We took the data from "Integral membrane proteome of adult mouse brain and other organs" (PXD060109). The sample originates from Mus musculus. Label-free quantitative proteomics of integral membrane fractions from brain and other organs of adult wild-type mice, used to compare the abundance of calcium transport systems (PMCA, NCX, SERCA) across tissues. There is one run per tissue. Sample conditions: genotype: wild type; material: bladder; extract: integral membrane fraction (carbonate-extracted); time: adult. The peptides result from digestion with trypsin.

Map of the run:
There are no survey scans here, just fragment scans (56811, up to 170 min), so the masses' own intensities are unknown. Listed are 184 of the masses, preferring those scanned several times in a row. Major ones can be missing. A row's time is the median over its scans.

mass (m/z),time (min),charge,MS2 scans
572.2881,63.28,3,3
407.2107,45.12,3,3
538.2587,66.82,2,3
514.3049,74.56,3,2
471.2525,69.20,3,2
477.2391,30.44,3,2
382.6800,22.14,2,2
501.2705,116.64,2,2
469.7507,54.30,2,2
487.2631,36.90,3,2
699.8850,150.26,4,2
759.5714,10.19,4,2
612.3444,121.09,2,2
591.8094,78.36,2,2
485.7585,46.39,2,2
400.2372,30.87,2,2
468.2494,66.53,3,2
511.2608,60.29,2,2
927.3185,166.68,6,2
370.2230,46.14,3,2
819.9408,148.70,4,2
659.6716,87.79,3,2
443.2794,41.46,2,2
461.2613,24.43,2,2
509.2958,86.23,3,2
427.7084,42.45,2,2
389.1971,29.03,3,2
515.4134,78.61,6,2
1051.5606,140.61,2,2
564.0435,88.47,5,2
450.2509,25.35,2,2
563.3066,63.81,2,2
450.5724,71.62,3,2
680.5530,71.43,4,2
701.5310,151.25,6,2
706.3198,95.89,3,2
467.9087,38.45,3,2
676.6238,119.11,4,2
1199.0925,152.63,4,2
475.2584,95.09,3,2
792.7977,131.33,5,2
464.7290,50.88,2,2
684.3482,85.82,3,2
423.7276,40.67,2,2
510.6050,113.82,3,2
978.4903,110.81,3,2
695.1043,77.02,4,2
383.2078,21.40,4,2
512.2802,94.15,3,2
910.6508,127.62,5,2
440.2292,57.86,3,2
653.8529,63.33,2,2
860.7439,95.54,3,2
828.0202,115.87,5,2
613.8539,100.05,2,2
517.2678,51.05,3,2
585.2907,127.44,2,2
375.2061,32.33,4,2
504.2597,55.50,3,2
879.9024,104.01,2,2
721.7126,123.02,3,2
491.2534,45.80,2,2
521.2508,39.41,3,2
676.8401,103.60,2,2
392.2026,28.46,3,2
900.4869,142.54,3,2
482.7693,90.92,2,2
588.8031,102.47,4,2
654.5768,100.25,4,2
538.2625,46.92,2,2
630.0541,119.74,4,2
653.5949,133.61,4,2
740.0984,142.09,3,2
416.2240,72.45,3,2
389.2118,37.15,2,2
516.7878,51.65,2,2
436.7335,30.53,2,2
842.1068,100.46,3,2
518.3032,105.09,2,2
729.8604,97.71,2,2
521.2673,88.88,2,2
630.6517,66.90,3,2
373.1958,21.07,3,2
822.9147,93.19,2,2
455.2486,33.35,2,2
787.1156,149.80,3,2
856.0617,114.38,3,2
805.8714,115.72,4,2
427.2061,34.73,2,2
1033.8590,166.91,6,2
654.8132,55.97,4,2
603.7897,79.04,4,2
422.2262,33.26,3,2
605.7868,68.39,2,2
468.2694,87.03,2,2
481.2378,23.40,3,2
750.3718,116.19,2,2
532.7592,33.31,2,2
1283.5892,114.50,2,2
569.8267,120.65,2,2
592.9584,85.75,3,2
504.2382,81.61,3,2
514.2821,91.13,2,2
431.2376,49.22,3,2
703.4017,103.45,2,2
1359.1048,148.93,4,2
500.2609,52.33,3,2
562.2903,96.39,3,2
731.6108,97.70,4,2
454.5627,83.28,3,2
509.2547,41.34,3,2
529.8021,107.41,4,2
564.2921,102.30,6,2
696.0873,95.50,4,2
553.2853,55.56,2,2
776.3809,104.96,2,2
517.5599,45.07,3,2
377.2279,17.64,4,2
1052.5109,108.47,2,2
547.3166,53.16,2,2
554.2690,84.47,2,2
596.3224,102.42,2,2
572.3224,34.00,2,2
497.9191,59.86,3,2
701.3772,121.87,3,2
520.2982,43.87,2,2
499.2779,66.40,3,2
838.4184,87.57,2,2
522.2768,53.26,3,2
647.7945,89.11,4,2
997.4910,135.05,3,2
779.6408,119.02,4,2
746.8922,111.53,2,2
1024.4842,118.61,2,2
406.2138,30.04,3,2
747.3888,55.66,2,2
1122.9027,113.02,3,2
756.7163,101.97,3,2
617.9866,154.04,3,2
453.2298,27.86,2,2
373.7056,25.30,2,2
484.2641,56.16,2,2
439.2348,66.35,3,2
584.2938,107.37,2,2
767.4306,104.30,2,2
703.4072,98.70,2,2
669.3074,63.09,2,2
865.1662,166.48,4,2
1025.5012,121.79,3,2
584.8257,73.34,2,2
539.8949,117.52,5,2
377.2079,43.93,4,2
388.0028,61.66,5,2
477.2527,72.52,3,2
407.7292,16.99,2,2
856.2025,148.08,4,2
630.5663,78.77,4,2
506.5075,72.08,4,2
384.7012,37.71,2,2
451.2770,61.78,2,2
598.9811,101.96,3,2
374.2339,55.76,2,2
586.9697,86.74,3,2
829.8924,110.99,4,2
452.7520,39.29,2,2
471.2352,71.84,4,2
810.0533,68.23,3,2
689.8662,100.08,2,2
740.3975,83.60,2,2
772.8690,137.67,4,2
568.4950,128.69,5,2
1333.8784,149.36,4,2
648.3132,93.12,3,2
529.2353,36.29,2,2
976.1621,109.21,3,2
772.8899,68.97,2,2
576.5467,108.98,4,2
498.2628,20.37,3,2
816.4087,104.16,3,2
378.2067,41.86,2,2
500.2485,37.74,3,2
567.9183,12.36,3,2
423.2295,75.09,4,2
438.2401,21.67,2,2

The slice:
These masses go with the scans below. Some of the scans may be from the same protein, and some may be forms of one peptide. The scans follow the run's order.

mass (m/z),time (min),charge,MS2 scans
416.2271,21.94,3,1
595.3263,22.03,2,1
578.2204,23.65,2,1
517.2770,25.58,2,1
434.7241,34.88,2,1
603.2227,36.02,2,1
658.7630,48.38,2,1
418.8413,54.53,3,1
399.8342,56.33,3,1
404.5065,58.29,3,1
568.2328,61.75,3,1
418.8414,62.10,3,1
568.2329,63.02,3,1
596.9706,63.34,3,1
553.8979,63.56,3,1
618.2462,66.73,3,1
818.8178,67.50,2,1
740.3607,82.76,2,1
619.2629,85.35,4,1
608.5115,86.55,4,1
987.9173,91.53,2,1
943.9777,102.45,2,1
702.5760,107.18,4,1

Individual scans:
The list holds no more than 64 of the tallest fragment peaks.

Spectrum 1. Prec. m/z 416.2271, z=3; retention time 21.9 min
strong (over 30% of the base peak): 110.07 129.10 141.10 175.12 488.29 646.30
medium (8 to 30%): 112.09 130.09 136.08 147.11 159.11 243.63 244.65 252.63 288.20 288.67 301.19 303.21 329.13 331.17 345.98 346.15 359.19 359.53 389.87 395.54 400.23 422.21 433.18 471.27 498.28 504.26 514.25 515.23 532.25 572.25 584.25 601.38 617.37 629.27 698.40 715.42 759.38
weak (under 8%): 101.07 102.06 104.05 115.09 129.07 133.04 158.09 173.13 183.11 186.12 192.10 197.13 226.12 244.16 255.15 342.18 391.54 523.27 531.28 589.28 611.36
Top candidate: (cam)-KC(cam)SVNLANKR - 0.55; alternatively K(cam)C(cam)SVNLANKR - 0.35
The peaks do not settle the modification site.
Peak labels (first sequence):
y1: 175.12
y2: 303.21
y4: 488.29
y4²⁺: 244.65
y5: 601.38
y5²⁺: 301.19
y6: 715.42
y9²⁺: 531.28
b1: 186.12
b2: 346.15
b3: 433.18
b4: 532.25
b5: 646.30
b6: 759.38
y1-NH3: 158.09
y3-NH3: 400.23
y4-NH3: 471.27
y6-NH3: 698.40
b2-NH3: 329.13
b5-NH3: 629.27
a4: 504.26
immonium R-NH3: 112.09
immonium C(cam): 133.04

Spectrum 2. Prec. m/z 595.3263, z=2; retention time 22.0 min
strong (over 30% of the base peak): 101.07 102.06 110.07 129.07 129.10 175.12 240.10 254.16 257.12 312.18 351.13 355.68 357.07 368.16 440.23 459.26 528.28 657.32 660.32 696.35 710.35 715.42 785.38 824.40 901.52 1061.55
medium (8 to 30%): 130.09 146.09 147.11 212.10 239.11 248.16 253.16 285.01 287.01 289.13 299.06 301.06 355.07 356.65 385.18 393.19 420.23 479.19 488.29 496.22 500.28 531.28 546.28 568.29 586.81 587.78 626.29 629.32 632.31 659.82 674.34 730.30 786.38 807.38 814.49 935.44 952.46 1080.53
Top candidate: KC(cam)SVNLANKR - 0.99
Peak labels:
y1: 175.12
y4: 488.29
y6: 715.42
y7: 814.49
y8: 901.52
y9: 1061.55
y9²⁺: 531.28
b2: 289.13
p-NH3²⁺: 586.81

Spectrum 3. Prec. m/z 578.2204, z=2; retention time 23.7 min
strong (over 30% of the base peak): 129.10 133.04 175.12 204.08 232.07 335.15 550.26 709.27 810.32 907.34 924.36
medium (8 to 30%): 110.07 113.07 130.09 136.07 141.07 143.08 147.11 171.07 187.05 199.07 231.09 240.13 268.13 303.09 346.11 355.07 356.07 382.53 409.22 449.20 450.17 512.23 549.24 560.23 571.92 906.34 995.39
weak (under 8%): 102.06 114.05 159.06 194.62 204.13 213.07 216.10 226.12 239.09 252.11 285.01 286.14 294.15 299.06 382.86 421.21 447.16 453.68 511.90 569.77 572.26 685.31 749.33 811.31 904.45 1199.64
Top candidate: C(cam)ANTC(cam)VDC(cam)R - 0.99
Peak labels:
y1: 175.12
y2: 335.15
y3: 450.17
y4: 549.24
y5: 709.27
y6: 810.32
y7: 924.36
y8: 995.39
b2: 232.07
b3: 346.11
b4: 447.16
y7-H2O: 906.34
y7-NH3: 907.34
y7-H2O²⁺: 453.68
a1: 133.04
a2: 204.08
int(NT): 216.10

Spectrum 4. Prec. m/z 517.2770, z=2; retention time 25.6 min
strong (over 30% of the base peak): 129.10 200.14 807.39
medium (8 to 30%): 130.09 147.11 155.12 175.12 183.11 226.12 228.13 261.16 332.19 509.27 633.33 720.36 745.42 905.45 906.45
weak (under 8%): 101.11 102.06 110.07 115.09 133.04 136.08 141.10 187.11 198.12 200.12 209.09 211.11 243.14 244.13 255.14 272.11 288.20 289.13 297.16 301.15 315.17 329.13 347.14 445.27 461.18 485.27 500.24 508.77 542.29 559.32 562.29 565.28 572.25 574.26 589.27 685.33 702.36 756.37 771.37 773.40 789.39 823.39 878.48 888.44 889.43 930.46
Relative to scan 2, the neutral mass is about 156.10 Da lighter. The peaks in common include that scan's b2. Shifted by that mass: scan 2's y4 to 332.19 (y3 here), y6 to 559.32 (y5 here), y8 to 745.42 (y7 here), y9 to 905.45 (y8 here).
Top candidate: KC(cam)SVNLANK - 0.99
Peak labels:
y1: 147.11
y2: 261.16
y3: 332.19
y4: 445.27
y5: 559.32
y7: 745.42
y8: 905.45
b2: 289.13
b5: 589.27
b6: 702.36
b7: 773.40
y1-H2O: 129.10
y1-NH3: 130.09
y2-H2O: 243.14
y2-NH3: 244.13
y3-NH3: 315.17
y5-NH3: 542.29
y8-NH3: 888.44
b2-NH3: 272.11
b5-NH3: 572.25
b6-NH3: 685.33
b7-NH3: 756.37
a1: 101.11
p-NH3²⁺: 508.77
int(SVN): 301.15
int(C(cam)SV-H2O): 329.13
int(C(cam)SV): 347.14
int(C(cam)SVN): 461.18
immonium C(cam): 133.04
y8 M+1: 906.45

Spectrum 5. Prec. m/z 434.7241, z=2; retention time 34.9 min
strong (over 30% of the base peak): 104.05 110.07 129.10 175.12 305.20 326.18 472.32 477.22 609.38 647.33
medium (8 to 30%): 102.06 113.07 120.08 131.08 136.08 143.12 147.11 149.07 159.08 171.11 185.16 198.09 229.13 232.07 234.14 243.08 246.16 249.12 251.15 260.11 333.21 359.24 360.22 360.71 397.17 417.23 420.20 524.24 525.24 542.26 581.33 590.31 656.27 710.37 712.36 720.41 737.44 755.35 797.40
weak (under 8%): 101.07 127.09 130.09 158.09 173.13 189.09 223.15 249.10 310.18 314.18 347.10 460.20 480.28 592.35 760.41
Top candidate: ASETFVSK - 0.90
Peak labels:
y1: 147.11
y2: 234.14
y3: 333.21
y4: 480.28
y5: 581.33
y6: 710.37
y7: 797.40
b2: 159.08
y1-H2O: 129.10
y1-NH3: 130.09
a2: 131.08
immonium E: 102.06
immonium F: 120.08

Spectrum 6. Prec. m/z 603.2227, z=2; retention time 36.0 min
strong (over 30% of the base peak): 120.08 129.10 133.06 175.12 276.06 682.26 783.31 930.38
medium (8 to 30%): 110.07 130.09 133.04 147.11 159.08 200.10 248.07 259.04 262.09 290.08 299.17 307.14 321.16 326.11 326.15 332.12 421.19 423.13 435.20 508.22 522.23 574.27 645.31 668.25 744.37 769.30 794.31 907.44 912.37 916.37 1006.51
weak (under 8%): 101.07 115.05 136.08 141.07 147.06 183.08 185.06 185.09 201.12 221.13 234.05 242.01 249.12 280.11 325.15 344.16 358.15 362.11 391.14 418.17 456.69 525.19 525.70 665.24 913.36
Top candidate: DC(cam)FTC(cam)SNC(pam)K - 0.90
Peak labels:
y1: 147.11
y2: 321.16
y3: 435.20
y4: 522.23
y5: 682.26
y6: 783.31
y7: 930.38
b2: 276.06
b3: 423.13
y1-H2O: 129.10
y1-NH3: 130.09
y3-NH3: 418.17
y5-NH3: 665.24
y7-H2O: 912.37
y7-NH3: 913.36
y7-H2O²⁺: 456.69
a2: 248.07
int(FT-CO): 221.13
int(FT): 249.12
int(TC(cam)): 262.09
int(C(cam)SN): 362.11
immonium F: 120.08
immonium C(cam): 133.04

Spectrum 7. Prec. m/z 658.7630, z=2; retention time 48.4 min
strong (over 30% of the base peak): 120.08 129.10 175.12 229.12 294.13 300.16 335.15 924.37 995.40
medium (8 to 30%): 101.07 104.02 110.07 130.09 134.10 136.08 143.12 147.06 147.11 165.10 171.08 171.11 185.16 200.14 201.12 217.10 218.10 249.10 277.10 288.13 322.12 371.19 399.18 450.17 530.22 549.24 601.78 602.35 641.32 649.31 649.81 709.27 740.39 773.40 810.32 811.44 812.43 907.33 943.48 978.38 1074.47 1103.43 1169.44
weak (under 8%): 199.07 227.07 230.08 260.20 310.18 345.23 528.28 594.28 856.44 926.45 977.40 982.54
Compared with scan 3, the neutral mass is about 161.09 Da heavier. The peaks in common include scan 3's y1, y2, y3, y4, y5, y6, y7 and y8.
Top candidate: FC(pam)ANTC(cam)VDC(cam)R - 0.90
Peak labels:
y1: 175.12
y2: 335.15
y3: 450.17
y4: 549.24
y5: 709.27
y6: 810.32
y7: 924.37
y8: 995.40
y9: 1169.44
b2: 322.12
y8-H2O: 977.40
y8-NH3: 978.38
a2: 294.13
immonium F: 120.08

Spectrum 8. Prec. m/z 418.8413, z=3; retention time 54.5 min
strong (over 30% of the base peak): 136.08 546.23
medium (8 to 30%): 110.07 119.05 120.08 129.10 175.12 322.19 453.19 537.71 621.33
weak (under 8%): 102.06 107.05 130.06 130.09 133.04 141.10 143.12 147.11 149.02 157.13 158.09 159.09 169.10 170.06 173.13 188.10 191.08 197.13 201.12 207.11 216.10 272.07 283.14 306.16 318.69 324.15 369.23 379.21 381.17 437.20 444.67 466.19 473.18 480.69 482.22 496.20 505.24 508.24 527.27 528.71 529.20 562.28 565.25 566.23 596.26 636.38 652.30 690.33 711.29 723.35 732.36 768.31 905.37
Top candidate: YWH(cam)DNC(cam)FR - 0.60; alternatively YWHD(cam)NC(cam)FR - 0.15
The peaks do not settle the modification site.
Peak labels (first sequence):
y1: 175.12
y2: 322.19
y3: 482.22
y4: 596.26
y5: 711.29
y6: 905.37
y6²⁺: 453.19
y7²⁺: 546.23
y1-NH3: 158.09
y6-NH3²⁺: 444.67
y7-NH3²⁺: 537.71
int(WH(cam)): 381.17
int(WH(cam)D): 496.20
immonium H: 110.07
immonium F: 120.08
immonium C(cam): 133.04
immonium Y: 136.08
immonium W: 159.09

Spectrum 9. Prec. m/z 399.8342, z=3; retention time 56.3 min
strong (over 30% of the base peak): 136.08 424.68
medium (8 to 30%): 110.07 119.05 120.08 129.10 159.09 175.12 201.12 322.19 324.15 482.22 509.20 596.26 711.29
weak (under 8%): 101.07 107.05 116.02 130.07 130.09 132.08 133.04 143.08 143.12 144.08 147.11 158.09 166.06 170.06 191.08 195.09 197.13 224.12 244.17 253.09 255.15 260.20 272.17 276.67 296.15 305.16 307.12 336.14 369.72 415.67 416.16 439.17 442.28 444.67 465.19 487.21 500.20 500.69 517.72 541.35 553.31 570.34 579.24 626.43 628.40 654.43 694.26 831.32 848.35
Top candidate: YWHDNC(cam)FR - 0.99
Peak labels:
y1: 175.12
y2: 322.19
y3: 482.22
y4: 596.26
y5: 711.29
y6: 848.35
y6²⁺: 424.68
y7²⁺: 517.72
b3: 487.21
y1-NH3: 158.09
y2-NH3: 305.16
y3-NH3: 465.19
y4-NH3: 579.24
y5-NH3: 694.26
y6-NH3: 831.32
y6-H2O²⁺: 415.67
y6-NH3²⁺: 416.16
y7-NH3²⁺: 509.20
int(HD): 253.09
int(WH-CO): 296.15
int(WH): 324.15
int(WHD): 439.17
immonium H: 110.07
immonium F: 120.08
immonium C(cam): 133.04
immonium Y: 136.08
immonium W: 159.09

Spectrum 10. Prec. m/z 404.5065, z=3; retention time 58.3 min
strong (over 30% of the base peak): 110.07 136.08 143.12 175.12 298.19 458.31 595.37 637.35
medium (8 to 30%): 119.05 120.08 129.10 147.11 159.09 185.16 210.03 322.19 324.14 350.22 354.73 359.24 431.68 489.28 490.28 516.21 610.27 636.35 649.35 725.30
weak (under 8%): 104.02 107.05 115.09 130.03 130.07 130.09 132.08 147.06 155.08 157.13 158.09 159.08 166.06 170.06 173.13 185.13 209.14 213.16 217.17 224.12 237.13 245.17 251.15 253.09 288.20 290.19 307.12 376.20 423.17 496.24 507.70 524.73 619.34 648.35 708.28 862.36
Against scan 9, the neutral mass is about 14.02 Da heavier. Shared peaks include scan 9's y1 and y2. Moved by the same mass, divided by the ion's charge: scan 9's y3 to 496.24, y4 to 610.27, y5 to 725.30, y6 to 862.36, y6²⁺ to 431.68.
Top candidate: YWHDNC(pam)FR - 0.90
Peak labels:
y1: 175.12
y2: 322.19
y3: 496.24
y4: 610.27
y5: 725.30
y6: 862.36
y6²⁺: 431.68
y7²⁺: 524.73
y1-NH3: 158.09
y5-NH3: 708.28
y6-NH3²⁺: 423.17
y7-NH3²⁺: 516.21
immonium H: 110.07
immonium F: 120.08
immonium Y: 136.08
immonium W: 159.09

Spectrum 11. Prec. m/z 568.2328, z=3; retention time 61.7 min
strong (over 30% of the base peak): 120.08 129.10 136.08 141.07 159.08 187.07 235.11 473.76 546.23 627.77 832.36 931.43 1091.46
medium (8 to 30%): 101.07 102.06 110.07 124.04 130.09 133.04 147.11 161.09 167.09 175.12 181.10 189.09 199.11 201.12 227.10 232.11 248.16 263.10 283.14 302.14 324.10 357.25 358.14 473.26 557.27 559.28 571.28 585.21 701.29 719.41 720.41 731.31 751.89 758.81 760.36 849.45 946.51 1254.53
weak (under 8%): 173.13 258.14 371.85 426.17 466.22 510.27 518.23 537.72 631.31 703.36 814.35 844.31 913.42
Top candidate: GEDFYC(cam)VTC(cam)H(cam)ETK - 0.55; alternatively GEDFYC(cam)VTC(cam)HE(cam)TK - 0.20
The peaks do not settle the modification site.
Peak labels (first sequence):
y1: 147.11
y2: 248.16
y4: 571.28
y5: 731.31
y6: 832.36
y7: 931.43
y7²⁺: 466.22
y8: 1091.46
y8²⁺: 546.23
y9: 1254.53
y9²⁺: 627.77
y10²⁺: 701.29
y11²⁺: 758.81
b2: 187.07
y1-H2O: 129.10
y1-NH3: 130.09
y6-H2O: 814.35
y7-H2O: 913.42
y8-NH3²⁺: 537.72
a2: 159.08
int(VT-CO): 173.13
int(VT): 201.12
int(DF-CO): 235.11
int(DF): 263.10
int(DFY): 426.17
int(TC(cam)H(cam)E): 585.21
immonium E: 102.06
immonium H: 110.07
immonium F: 120.08
immonium C(cam): 133.04
immonium Y: 136.08

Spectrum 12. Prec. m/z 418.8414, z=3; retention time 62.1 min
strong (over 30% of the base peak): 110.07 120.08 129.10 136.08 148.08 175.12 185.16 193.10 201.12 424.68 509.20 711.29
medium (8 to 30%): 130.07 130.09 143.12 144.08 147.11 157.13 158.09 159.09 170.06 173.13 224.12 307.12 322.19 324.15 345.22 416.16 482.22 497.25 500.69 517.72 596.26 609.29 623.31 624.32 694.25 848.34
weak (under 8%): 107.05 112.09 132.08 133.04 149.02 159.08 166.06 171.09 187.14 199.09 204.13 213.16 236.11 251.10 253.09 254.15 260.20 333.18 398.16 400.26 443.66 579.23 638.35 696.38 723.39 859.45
Against scan 9, this peptide measures about 57.02 Da heavier. The peaks in common include scan 9's y1, y2, y3, y4, y5, y6, y6²⁺ and y7²⁺.
Top candidate: (cam)-YWHDNC(cam)FR - 0.85
Peak labels:
y1: 175.12
y2: 322.19
y3: 482.22
y4: 596.26
y5: 711.29
y6: 848.34
y6²⁺: 424.68
y7²⁺: 517.72
y1-NH3: 158.09
y4-NH3: 579.23
y5-NH3: 694.25
y6-NH3²⁺: 416.16
y7-NH3²⁺: 509.20
a1: 193.10
int(HD): 253.09
int(WH): 324.15
immonium H: 110.07
immonium R-NH3: 112.09
immonium F: 120.08
immonium C(cam): 133.04
immonium Y: 136.08
immonium W: 159.09

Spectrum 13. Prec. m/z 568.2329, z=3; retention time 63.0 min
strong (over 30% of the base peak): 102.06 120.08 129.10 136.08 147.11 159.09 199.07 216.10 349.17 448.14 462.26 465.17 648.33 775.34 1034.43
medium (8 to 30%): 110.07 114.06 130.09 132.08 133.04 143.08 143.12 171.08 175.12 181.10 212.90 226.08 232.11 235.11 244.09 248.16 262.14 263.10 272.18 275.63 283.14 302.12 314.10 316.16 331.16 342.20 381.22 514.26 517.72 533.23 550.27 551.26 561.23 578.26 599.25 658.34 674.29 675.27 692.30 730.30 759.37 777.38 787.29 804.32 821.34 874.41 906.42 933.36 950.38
Top candidate: GE(cam)DFYC(cam)VTC(cam)HETK - 0.45; alternatively (cam)-GEDFYC(cam)VTC(cam)HETK - 0.25
The peaks do not settle the modification site.
Peak labels (first sequence):
y1: 147.11
y2: 248.16
y4: 514.26
y5: 674.29
y6: 775.34
y7: 874.41
y8: 1034.43
y8²⁺: 517.72
y9²⁺: 599.25
y11²⁺: 730.30
b2: 244.09
y1-H2O: 129.10
y1-NH3: 130.09
b2-H2O: 226.08
a2: 216.10
immonium E: 102.06
immonium H: 110.07
immonium F: 120.08
immonium C(cam): 133.04
immonium Y: 136.08

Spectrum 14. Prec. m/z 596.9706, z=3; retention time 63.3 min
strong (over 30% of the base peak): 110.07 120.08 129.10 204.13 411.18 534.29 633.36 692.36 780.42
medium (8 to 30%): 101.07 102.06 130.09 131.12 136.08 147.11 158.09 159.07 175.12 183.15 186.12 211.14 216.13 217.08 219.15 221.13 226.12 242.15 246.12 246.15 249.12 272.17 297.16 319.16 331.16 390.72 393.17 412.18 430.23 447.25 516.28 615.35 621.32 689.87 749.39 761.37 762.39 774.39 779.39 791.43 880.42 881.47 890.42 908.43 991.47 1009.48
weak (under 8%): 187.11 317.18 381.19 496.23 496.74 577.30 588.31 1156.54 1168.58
Top candidate: C(cam)LHPLASETFVSKDGK - 0.99
Peak labels:
y1: 147.11
y2: 204.13
y3: 319.16
y4: 447.25
y5: 534.29
y6: 633.36
y6²⁺: 317.18
y7: 780.42
y7²⁺: 390.72
y8: 881.47
y11: 1168.58
y13²⁺: 689.87
b3: 411.18
b5: 621.32
b6: 692.36
b7: 779.39
b8: 908.43
b9: 1009.48
b10: 1156.54
y1-H2O: 129.10
y1-NH3: 130.09
y2-H2O: 186.12
y2-NH3: 187.11
y4-NH3: 430.23
y5-H2O: 516.28
y6-H2O: 615.35
y14-H2O²⁺: 749.39
b3-H2O: 393.17
b7-H2O: 761.37
b7-H2O²⁺: 381.19
b8-H2O: 890.42
b9-H2O: 991.47
a2: 246.12
int(AS): 159.07
int(PL-CO): 183.15
int(PL): 211.14
int(SK): 216.13
int(SE): 217.08
int(TF-CO): 221.13
int(TF): 249.12
int(SKD): 331.16
immonium E: 102.06
immonium H: 110.07
immonium F: 120.08

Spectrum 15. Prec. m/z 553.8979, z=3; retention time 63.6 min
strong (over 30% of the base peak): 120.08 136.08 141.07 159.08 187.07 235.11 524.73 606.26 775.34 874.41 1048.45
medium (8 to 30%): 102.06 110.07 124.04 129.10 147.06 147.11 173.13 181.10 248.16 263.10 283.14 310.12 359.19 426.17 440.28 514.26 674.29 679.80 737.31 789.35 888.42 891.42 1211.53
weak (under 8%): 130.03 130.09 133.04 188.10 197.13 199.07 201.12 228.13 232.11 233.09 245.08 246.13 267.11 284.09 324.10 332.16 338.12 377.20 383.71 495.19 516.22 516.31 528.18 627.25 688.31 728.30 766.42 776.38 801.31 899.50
Top candidate: GEDFYC(pam)VTC(cam)HETK - 0.90
Peak labels:
y1: 147.11
y2: 248.16
y3: 377.20
y4: 514.26
y5: 674.29
y6: 775.34
y7: 874.41
y8: 1048.45
y8²⁺: 524.73
y9: 1211.53
y9²⁺: 606.26
y10²⁺: 679.80
y11²⁺: 737.31
b2: 187.07
y1-H2O: 129.10
y1-NH3: 130.09
y3-H2O: 359.19
y8-NH3²⁺: 516.22
y11-H2O²⁺: 728.30
b3-H2O: 284.09
a2: 159.08
int(VT-CO): 173.13
int(VT): 201.12
int(DF-CO): 235.11
int(ED): 245.08
int(DF): 263.10
int(HE): 267.11
int(YC(pam)-CO): 310.12
int(YC(pam)): 338.12
int(DFY): 426.17
int(TC(cam)HE): 528.18
immonium E: 102.06
immonium H: 110.07
immonium F: 120.08
immonium C(cam): 133.04
immonium Y: 136.08

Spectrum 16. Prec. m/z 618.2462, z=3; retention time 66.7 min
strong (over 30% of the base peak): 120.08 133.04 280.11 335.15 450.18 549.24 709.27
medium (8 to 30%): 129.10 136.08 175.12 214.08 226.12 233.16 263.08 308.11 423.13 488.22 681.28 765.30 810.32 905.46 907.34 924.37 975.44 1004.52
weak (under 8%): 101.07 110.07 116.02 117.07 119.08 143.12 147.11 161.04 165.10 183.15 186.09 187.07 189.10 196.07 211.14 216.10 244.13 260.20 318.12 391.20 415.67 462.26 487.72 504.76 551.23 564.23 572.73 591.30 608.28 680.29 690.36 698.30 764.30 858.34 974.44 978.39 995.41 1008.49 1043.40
Compared with scan 3, this peptide measures about 697.29 Da heavier. The peaks in common include scan 3's y1, y2, y3, y4, y5, y6, y7 and y8. Moved by the same mass: scan 3's b3 to 1043.40 (b8 here).
Top candidate: C(cam)FDKFC(cam)ANTC(cam)VDC(cam)R - 0.99
Peak labels:
y1: 175.12
y2: 335.15
y3: 450.18
y4: 549.24
y5: 709.27
y6: 810.32
y7: 924.37
y8: 995.41
b2: 308.11
b3: 423.13
b4: 551.23
b5: 698.30
b6: 858.34
b8: 1043.40
b9²⁺: 572.73
y2-NH3: 318.12
y7-NH3: 907.34
y8-NH3: 978.39
y12-H2O²⁺: 764.30
b5-H2O: 680.29
b5-NH3: 681.28
b9-NH3²⁺: 564.23
a1: 133.04
a2: 280.11
int(AN): 186.09
int(NT): 216.10
int(DK): 244.13
int(FDK): 391.20
immonium F: 120.08

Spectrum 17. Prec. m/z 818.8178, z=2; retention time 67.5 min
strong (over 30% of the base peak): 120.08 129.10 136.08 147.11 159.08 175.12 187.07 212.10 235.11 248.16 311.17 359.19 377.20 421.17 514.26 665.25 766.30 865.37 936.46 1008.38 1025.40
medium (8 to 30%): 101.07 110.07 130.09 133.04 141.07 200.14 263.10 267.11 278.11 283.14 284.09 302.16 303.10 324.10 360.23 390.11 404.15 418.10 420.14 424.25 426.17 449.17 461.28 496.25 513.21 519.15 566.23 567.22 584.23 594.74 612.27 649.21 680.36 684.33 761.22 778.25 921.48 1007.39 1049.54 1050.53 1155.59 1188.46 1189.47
Against scan 15, the neutral mass is about 23.05 Da lighter. Shared peaks include scan 15's b2, y1, y2, y3 and y4. Shifted by that mass, divided by the ion's charge: that scan's y8 to 1025.40, y8²⁺ to 513.21, y9 to 1188.46, y9²⁺ to 594.74.
Top candidate: GEDFYC(cam)VTC(triox)HETK - 0.90
Peak labels:
y1: 147.11
y2: 248.16
y3: 377.20
y4: 514.26
y5: 665.25
y6: 766.30
y7: 865.37
y8: 1025.40
y8²⁺: 513.21
y9: 1188.46
y9²⁺: 594.74
b2: 187.07
b4: 449.17
y1-H2O: 129.10
y1-NH3: 130.09
y3-H2O: 359.19
y4-H2O: 496.25
y8-H2O: 1007.39
y8-NH3: 1008.38
b3-H2O: 284.09
a2: 159.08
a4: 421.17
int(DF-CO): 235.11
int(DF): 263.10
int(HE): 267.11
int(YC(cam)): 324.10
int(TC(triox)H): 390.11
int(C(triox)HE): 418.10
int(DFY): 426.17
int(TC(triox)HE): 519.15
immonium H: 110.07
immonium F: 120.08
immonium C(cam): 133.04
immonium Y: 136.08
y9 M+1: 1189.47

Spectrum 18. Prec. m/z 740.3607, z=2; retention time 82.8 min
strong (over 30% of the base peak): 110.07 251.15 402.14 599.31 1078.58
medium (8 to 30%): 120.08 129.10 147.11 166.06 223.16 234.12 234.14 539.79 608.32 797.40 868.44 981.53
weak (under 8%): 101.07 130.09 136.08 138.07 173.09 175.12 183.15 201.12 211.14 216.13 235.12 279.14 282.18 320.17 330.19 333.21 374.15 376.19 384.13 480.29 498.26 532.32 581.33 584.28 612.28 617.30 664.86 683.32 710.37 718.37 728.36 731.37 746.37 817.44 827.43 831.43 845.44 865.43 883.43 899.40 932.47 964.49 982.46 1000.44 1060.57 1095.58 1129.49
Against scan 5, this peptide measures about 611.27 Da heavier. Shared peaks include scan 5's y1, y2, y3, y4, y5, y6 and y7.
Top candidate: C(triox)LHPLASETFVSK - 0.90
Peak labels:
y1: 147.11
y2: 234.14
y3: 333.21
y4: 480.29
y5: 581.33
y6: 710.37
y7: 797.40
y8: 868.44
y9: 981.53
y10: 1078.58
y10²⁺: 539.79
y11²⁺: 608.32
y12²⁺: 664.86
b3: 402.14
b5: 612.28
b6: 683.32
b8: 899.40
b9: 1000.44
y1-H2O: 129.10
y1-NH3: 130.09
y2-H2O: 216.13
y9-NH3: 964.49
y10-H2O: 1060.57
y11-H2O²⁺: 599.31
b3-H2O: 384.13
b10-H2O: 1129.49
a3: 374.15
a5: 584.28
int(PL-CO): 183.15
int(PL): 211.14
int(LH-CO): 223.16
int(HP): 235.12
int(LH): 251.15
int(PLA): 282.18
int(PLASE): 498.26
immonium H: 110.07
immonium F: 120.08

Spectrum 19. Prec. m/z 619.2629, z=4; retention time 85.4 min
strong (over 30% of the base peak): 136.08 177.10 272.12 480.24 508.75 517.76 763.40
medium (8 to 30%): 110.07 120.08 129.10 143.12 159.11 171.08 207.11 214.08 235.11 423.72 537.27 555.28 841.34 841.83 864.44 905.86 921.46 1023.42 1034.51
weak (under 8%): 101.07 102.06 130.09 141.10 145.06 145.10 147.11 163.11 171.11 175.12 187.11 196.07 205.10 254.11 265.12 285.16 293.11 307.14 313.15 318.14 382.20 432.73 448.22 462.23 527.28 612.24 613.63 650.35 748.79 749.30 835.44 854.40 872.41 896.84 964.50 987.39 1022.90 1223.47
Top candidate: GSSVVAYEGQSWHDYC(cam)FH(cam)C(cam)K - 0.15; alternatively GSSVVAYEGQSWH(cam)DYC(cam)FHC(cam)K - 0.15; alternatively GSSVVAYEGQSWHD(cam)YC(cam)FHC(cam)K - 0.05
The peaks do not settle the modification site.
Peak labels (first sequence):
y1: 147.11
y2: 307.14
y8: 1223.47
y8²⁺: 612.24
y10²⁺: 748.79
y12²⁺: 841.34
y13²⁺: 905.86
y14²⁺: 987.39
y15²⁺: 1022.90
b2: 145.06
y1-H2O: 129.10
y1-NH3: 130.09
y13-H2O²⁺: 896.84
b3-H2O: 214.08
b4-H2O: 313.15
immonium Q: 101.07
immonium E: 102.06
immonium H: 110.07
immonium F: 120.08
immonium Y: 136.08
y12²⁺ M+1: 841.83

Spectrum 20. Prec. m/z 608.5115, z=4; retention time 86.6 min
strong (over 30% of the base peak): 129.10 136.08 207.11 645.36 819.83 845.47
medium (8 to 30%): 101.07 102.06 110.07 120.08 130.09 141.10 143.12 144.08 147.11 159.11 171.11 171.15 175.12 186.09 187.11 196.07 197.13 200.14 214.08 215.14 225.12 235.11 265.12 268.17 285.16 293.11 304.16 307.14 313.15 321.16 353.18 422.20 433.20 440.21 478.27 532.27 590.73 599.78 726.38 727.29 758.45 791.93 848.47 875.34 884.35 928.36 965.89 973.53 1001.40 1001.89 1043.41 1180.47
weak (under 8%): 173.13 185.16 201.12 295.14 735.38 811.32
Top candidate: GSSVVAYEGQSWHDYC(cam)FHC(pam)K - 0.90
Peak labels:
y1: 147.11
y2: 321.16
y7: 1043.41
y8: 1180.47
y8²⁺: 590.73
y10²⁺: 727.29
y12²⁺: 819.83
y13²⁺: 884.35
y14²⁺: 965.89
y15²⁺: 1001.40
y1-H2O: 129.10
y1-NH3: 130.09
y12-NH3²⁺: 811.32
y13-H2O²⁺: 875.34
b3-H2O: 214.08
b4-H2O: 313.15
immonium Q: 101.07
immonium E: 102.06
immonium H: 110.07
immonium F: 120.08
immonium Y: 136.08

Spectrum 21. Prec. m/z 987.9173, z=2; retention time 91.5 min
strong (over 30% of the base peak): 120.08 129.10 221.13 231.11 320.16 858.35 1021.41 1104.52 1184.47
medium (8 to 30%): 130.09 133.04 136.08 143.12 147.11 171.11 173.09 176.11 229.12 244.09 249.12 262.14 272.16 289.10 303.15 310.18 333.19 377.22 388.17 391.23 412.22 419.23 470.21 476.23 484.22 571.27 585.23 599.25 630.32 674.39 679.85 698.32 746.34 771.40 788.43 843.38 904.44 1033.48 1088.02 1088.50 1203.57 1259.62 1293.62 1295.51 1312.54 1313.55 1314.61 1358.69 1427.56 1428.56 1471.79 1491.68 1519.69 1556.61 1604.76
Top candidate: FTAVEDQYYC(cam)VDC(pam)YK - 0.90
Peak labels:
y1: 147.11
y2: 310.18
y3: 484.22
y4: 599.25
y5: 698.32
y6: 858.35
y7: 1021.41
y8: 1184.47
y9: 1312.54
y10: 1427.56
y11: 1556.61
b2: 249.12
b3: 320.16
b4: 419.23
y1-H2O: 129.10
y1-NH3: 130.09
y9-NH3: 1295.51
b2-H2O: 231.11
a2: 221.13
a4: 391.23
int(AV-CO): 143.12
int(AV): 171.11
int(TA): 173.09
int(VE): 229.12
int(DQ): 244.09
int(TAV): 272.16
immonium F: 120.08
immonium C(cam): 133.04
immonium Y: 136.08
y9 M+1: 1313.55
y10 M+1: 1428.56

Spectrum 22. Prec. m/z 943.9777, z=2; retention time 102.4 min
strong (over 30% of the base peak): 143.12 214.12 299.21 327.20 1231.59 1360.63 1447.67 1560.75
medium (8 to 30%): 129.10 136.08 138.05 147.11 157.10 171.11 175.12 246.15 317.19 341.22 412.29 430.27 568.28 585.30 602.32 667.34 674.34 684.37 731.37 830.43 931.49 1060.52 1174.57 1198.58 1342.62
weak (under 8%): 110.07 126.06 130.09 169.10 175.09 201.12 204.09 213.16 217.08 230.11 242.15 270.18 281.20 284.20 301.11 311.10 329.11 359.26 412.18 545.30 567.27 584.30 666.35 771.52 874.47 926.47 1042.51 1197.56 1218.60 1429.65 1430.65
Top candidate: GVGIISEGNETVED(cam)IAAR - 0.45; alternatively GVGIISEGNETVE(cam)DIAAR - 0.30
The peaks do not settle the modification site.
Peak labels (first sequence):
y1: 175.12
y2: 246.15
y3: 317.19
y4: 430.27
y5: 602.32
y6: 731.37
y7: 830.43
y8: 931.49
y9: 1060.52
y10: 1174.57
y11: 1231.59
y12: 1360.63
y13: 1447.67
y14: 1560.75
b2: 157.10
b3: 214.12
b4: 327.20
y5-NH3: 585.30
y9-H2O: 1042.51
y12-H2O: 1342.62
y13-H2O: 1429.65
y13-NH3: 1430.65
a2: 129.10
a4: 299.21
int(GI-CO): 143.12
int(GI): 171.11
int(IS): 201.12
int(SE): 217.08
int(VGI): 270.18
int(GII): 284.20
int(EGN): 301.11

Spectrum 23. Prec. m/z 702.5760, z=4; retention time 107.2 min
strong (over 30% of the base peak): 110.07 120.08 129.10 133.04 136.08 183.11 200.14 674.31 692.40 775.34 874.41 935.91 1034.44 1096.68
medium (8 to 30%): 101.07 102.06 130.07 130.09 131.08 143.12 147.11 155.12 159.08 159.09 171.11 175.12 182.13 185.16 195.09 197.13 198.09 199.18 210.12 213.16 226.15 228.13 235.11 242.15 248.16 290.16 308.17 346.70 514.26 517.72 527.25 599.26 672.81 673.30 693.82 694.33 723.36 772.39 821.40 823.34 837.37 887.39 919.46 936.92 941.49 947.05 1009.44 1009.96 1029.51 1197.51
Relative to scan 15, the neutral mass is about 1147.60 Da heavier. Shared peaks include that scan's y1, y2, y4, y5, y6 and y7.
Top candidate: QVIGTGSFFPKGEDFYC(cam)VTC(cam)HETK - 0.99
Peak labels:
y1: 147.11
y2: 248.16
y4: 514.26
y5: 674.31
y6: 775.34
y7: 874.41
y8: 1034.44
y8²⁺: 517.72
y9: 1197.51
y9²⁺: 599.26
y13²⁺: 823.34
y14²⁺: 887.39
y15²⁺: 935.91
y16²⁺: 1009.44
y16³⁺: 673.30
b2: 228.13
y1-H2O: 129.10
y1-NH3: 130.09
b2-H2O: 210.12
b8-H2O: 772.39
b9-H2O: 919.46
b14-H2O²⁺: 723.36
a1: 101.07
a2: 200.14
int(GT-CO): 131.08
int(IG-CO): 143.12
int(GT): 159.08
int(IG): 171.11
int(VI-CO): 185.16
int(VI): 213.16
int(PK): 226.15
int(SF): 235.11
immonium E: 102.06
immonium H: 110.07
immonium F: 120.08
immonium C(cam): 133.04
immonium Y: 136.08

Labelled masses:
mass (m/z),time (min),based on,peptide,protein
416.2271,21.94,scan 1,(cam)-KC(cam)SVNLANKR (site uncertain),Fhl1
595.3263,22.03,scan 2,KC(cam)SVNLANKR,Fhl1
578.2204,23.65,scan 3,C(cam)ANTC(cam)VDC(cam)R,Fhl1
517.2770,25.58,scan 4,KC(cam)SVNLANK,Fhl1
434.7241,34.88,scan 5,ASETFVSK,Fhl1
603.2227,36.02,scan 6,DC(cam)FTC(cam)SNC(pam)K,Fhl1
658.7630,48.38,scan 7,FC(pam)ANTC(cam)VDC(cam)R,Fhl1
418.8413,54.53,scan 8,YWH(cam)DNC(cam)FR (uncertain),"Fhl1, if the peptide is right"
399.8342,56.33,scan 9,YWHDNC(cam)FR,Fhl1
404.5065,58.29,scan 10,YWHDNC(pam)FR,Fhl1
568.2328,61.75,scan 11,GEDFYC(cam)VTC(cam)H(cam)ETK (uncertain),"Fhl1, if the peptide is right"
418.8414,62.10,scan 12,(cam)-YWHDNC(cam)FR,Fhl1
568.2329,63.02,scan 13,GE(cam)DFYC(cam)VTC(cam)HETK (only a guess),"Fhl1, if the peptide is right"
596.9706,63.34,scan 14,C(cam)LHPLASETFVSKDGK,Fhl1
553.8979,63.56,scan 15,GEDFYC(pam)VTC(cam)HETK,Fhl1
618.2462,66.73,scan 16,C(cam)FDKFC(cam)ANTC(cam)VDC(cam)R,Fhl1
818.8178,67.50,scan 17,GEDFYC(cam)VTC(triox)HETK,Fhl1
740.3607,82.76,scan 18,C(triox)LHPLASETFVSK,Fhl1
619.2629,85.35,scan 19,GSSVVAYEGQSWHDYC(cam)FH(cam)C(cam)K (only a guess),"Fhl1, if the peptide is right"
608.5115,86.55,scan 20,GSSVVAYEGQSWHDYC(cam)FHC(pam)K,Fhl1
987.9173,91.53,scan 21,FTAVEDQYYC(cam)VDC(pam)YK,Fhl1
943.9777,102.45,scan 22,GVGIISEGNETVED(cam)IAAR (only a guess),"Atp1a3 (or a close relative), if the peptide is right"
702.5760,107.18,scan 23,QVIGTGSFFPKGEDFYC(cam)VTC(cam)HETK,Fhl1

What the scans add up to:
- Scans 1, 2, 3, 4, 5, 6, 7, 9, 10, 12, 14, 15, 16, 17, 18, 20, 21 and 23: 14 peptides of Four and a half LIM domains protein 1 (Fhl1, P97447). These scans cover residues 31-44, 60-67, 71-86, 125-157, 200-214 and 234-263 of its 280 residues. Scans 8, 11, 13 and 19 may belong here too.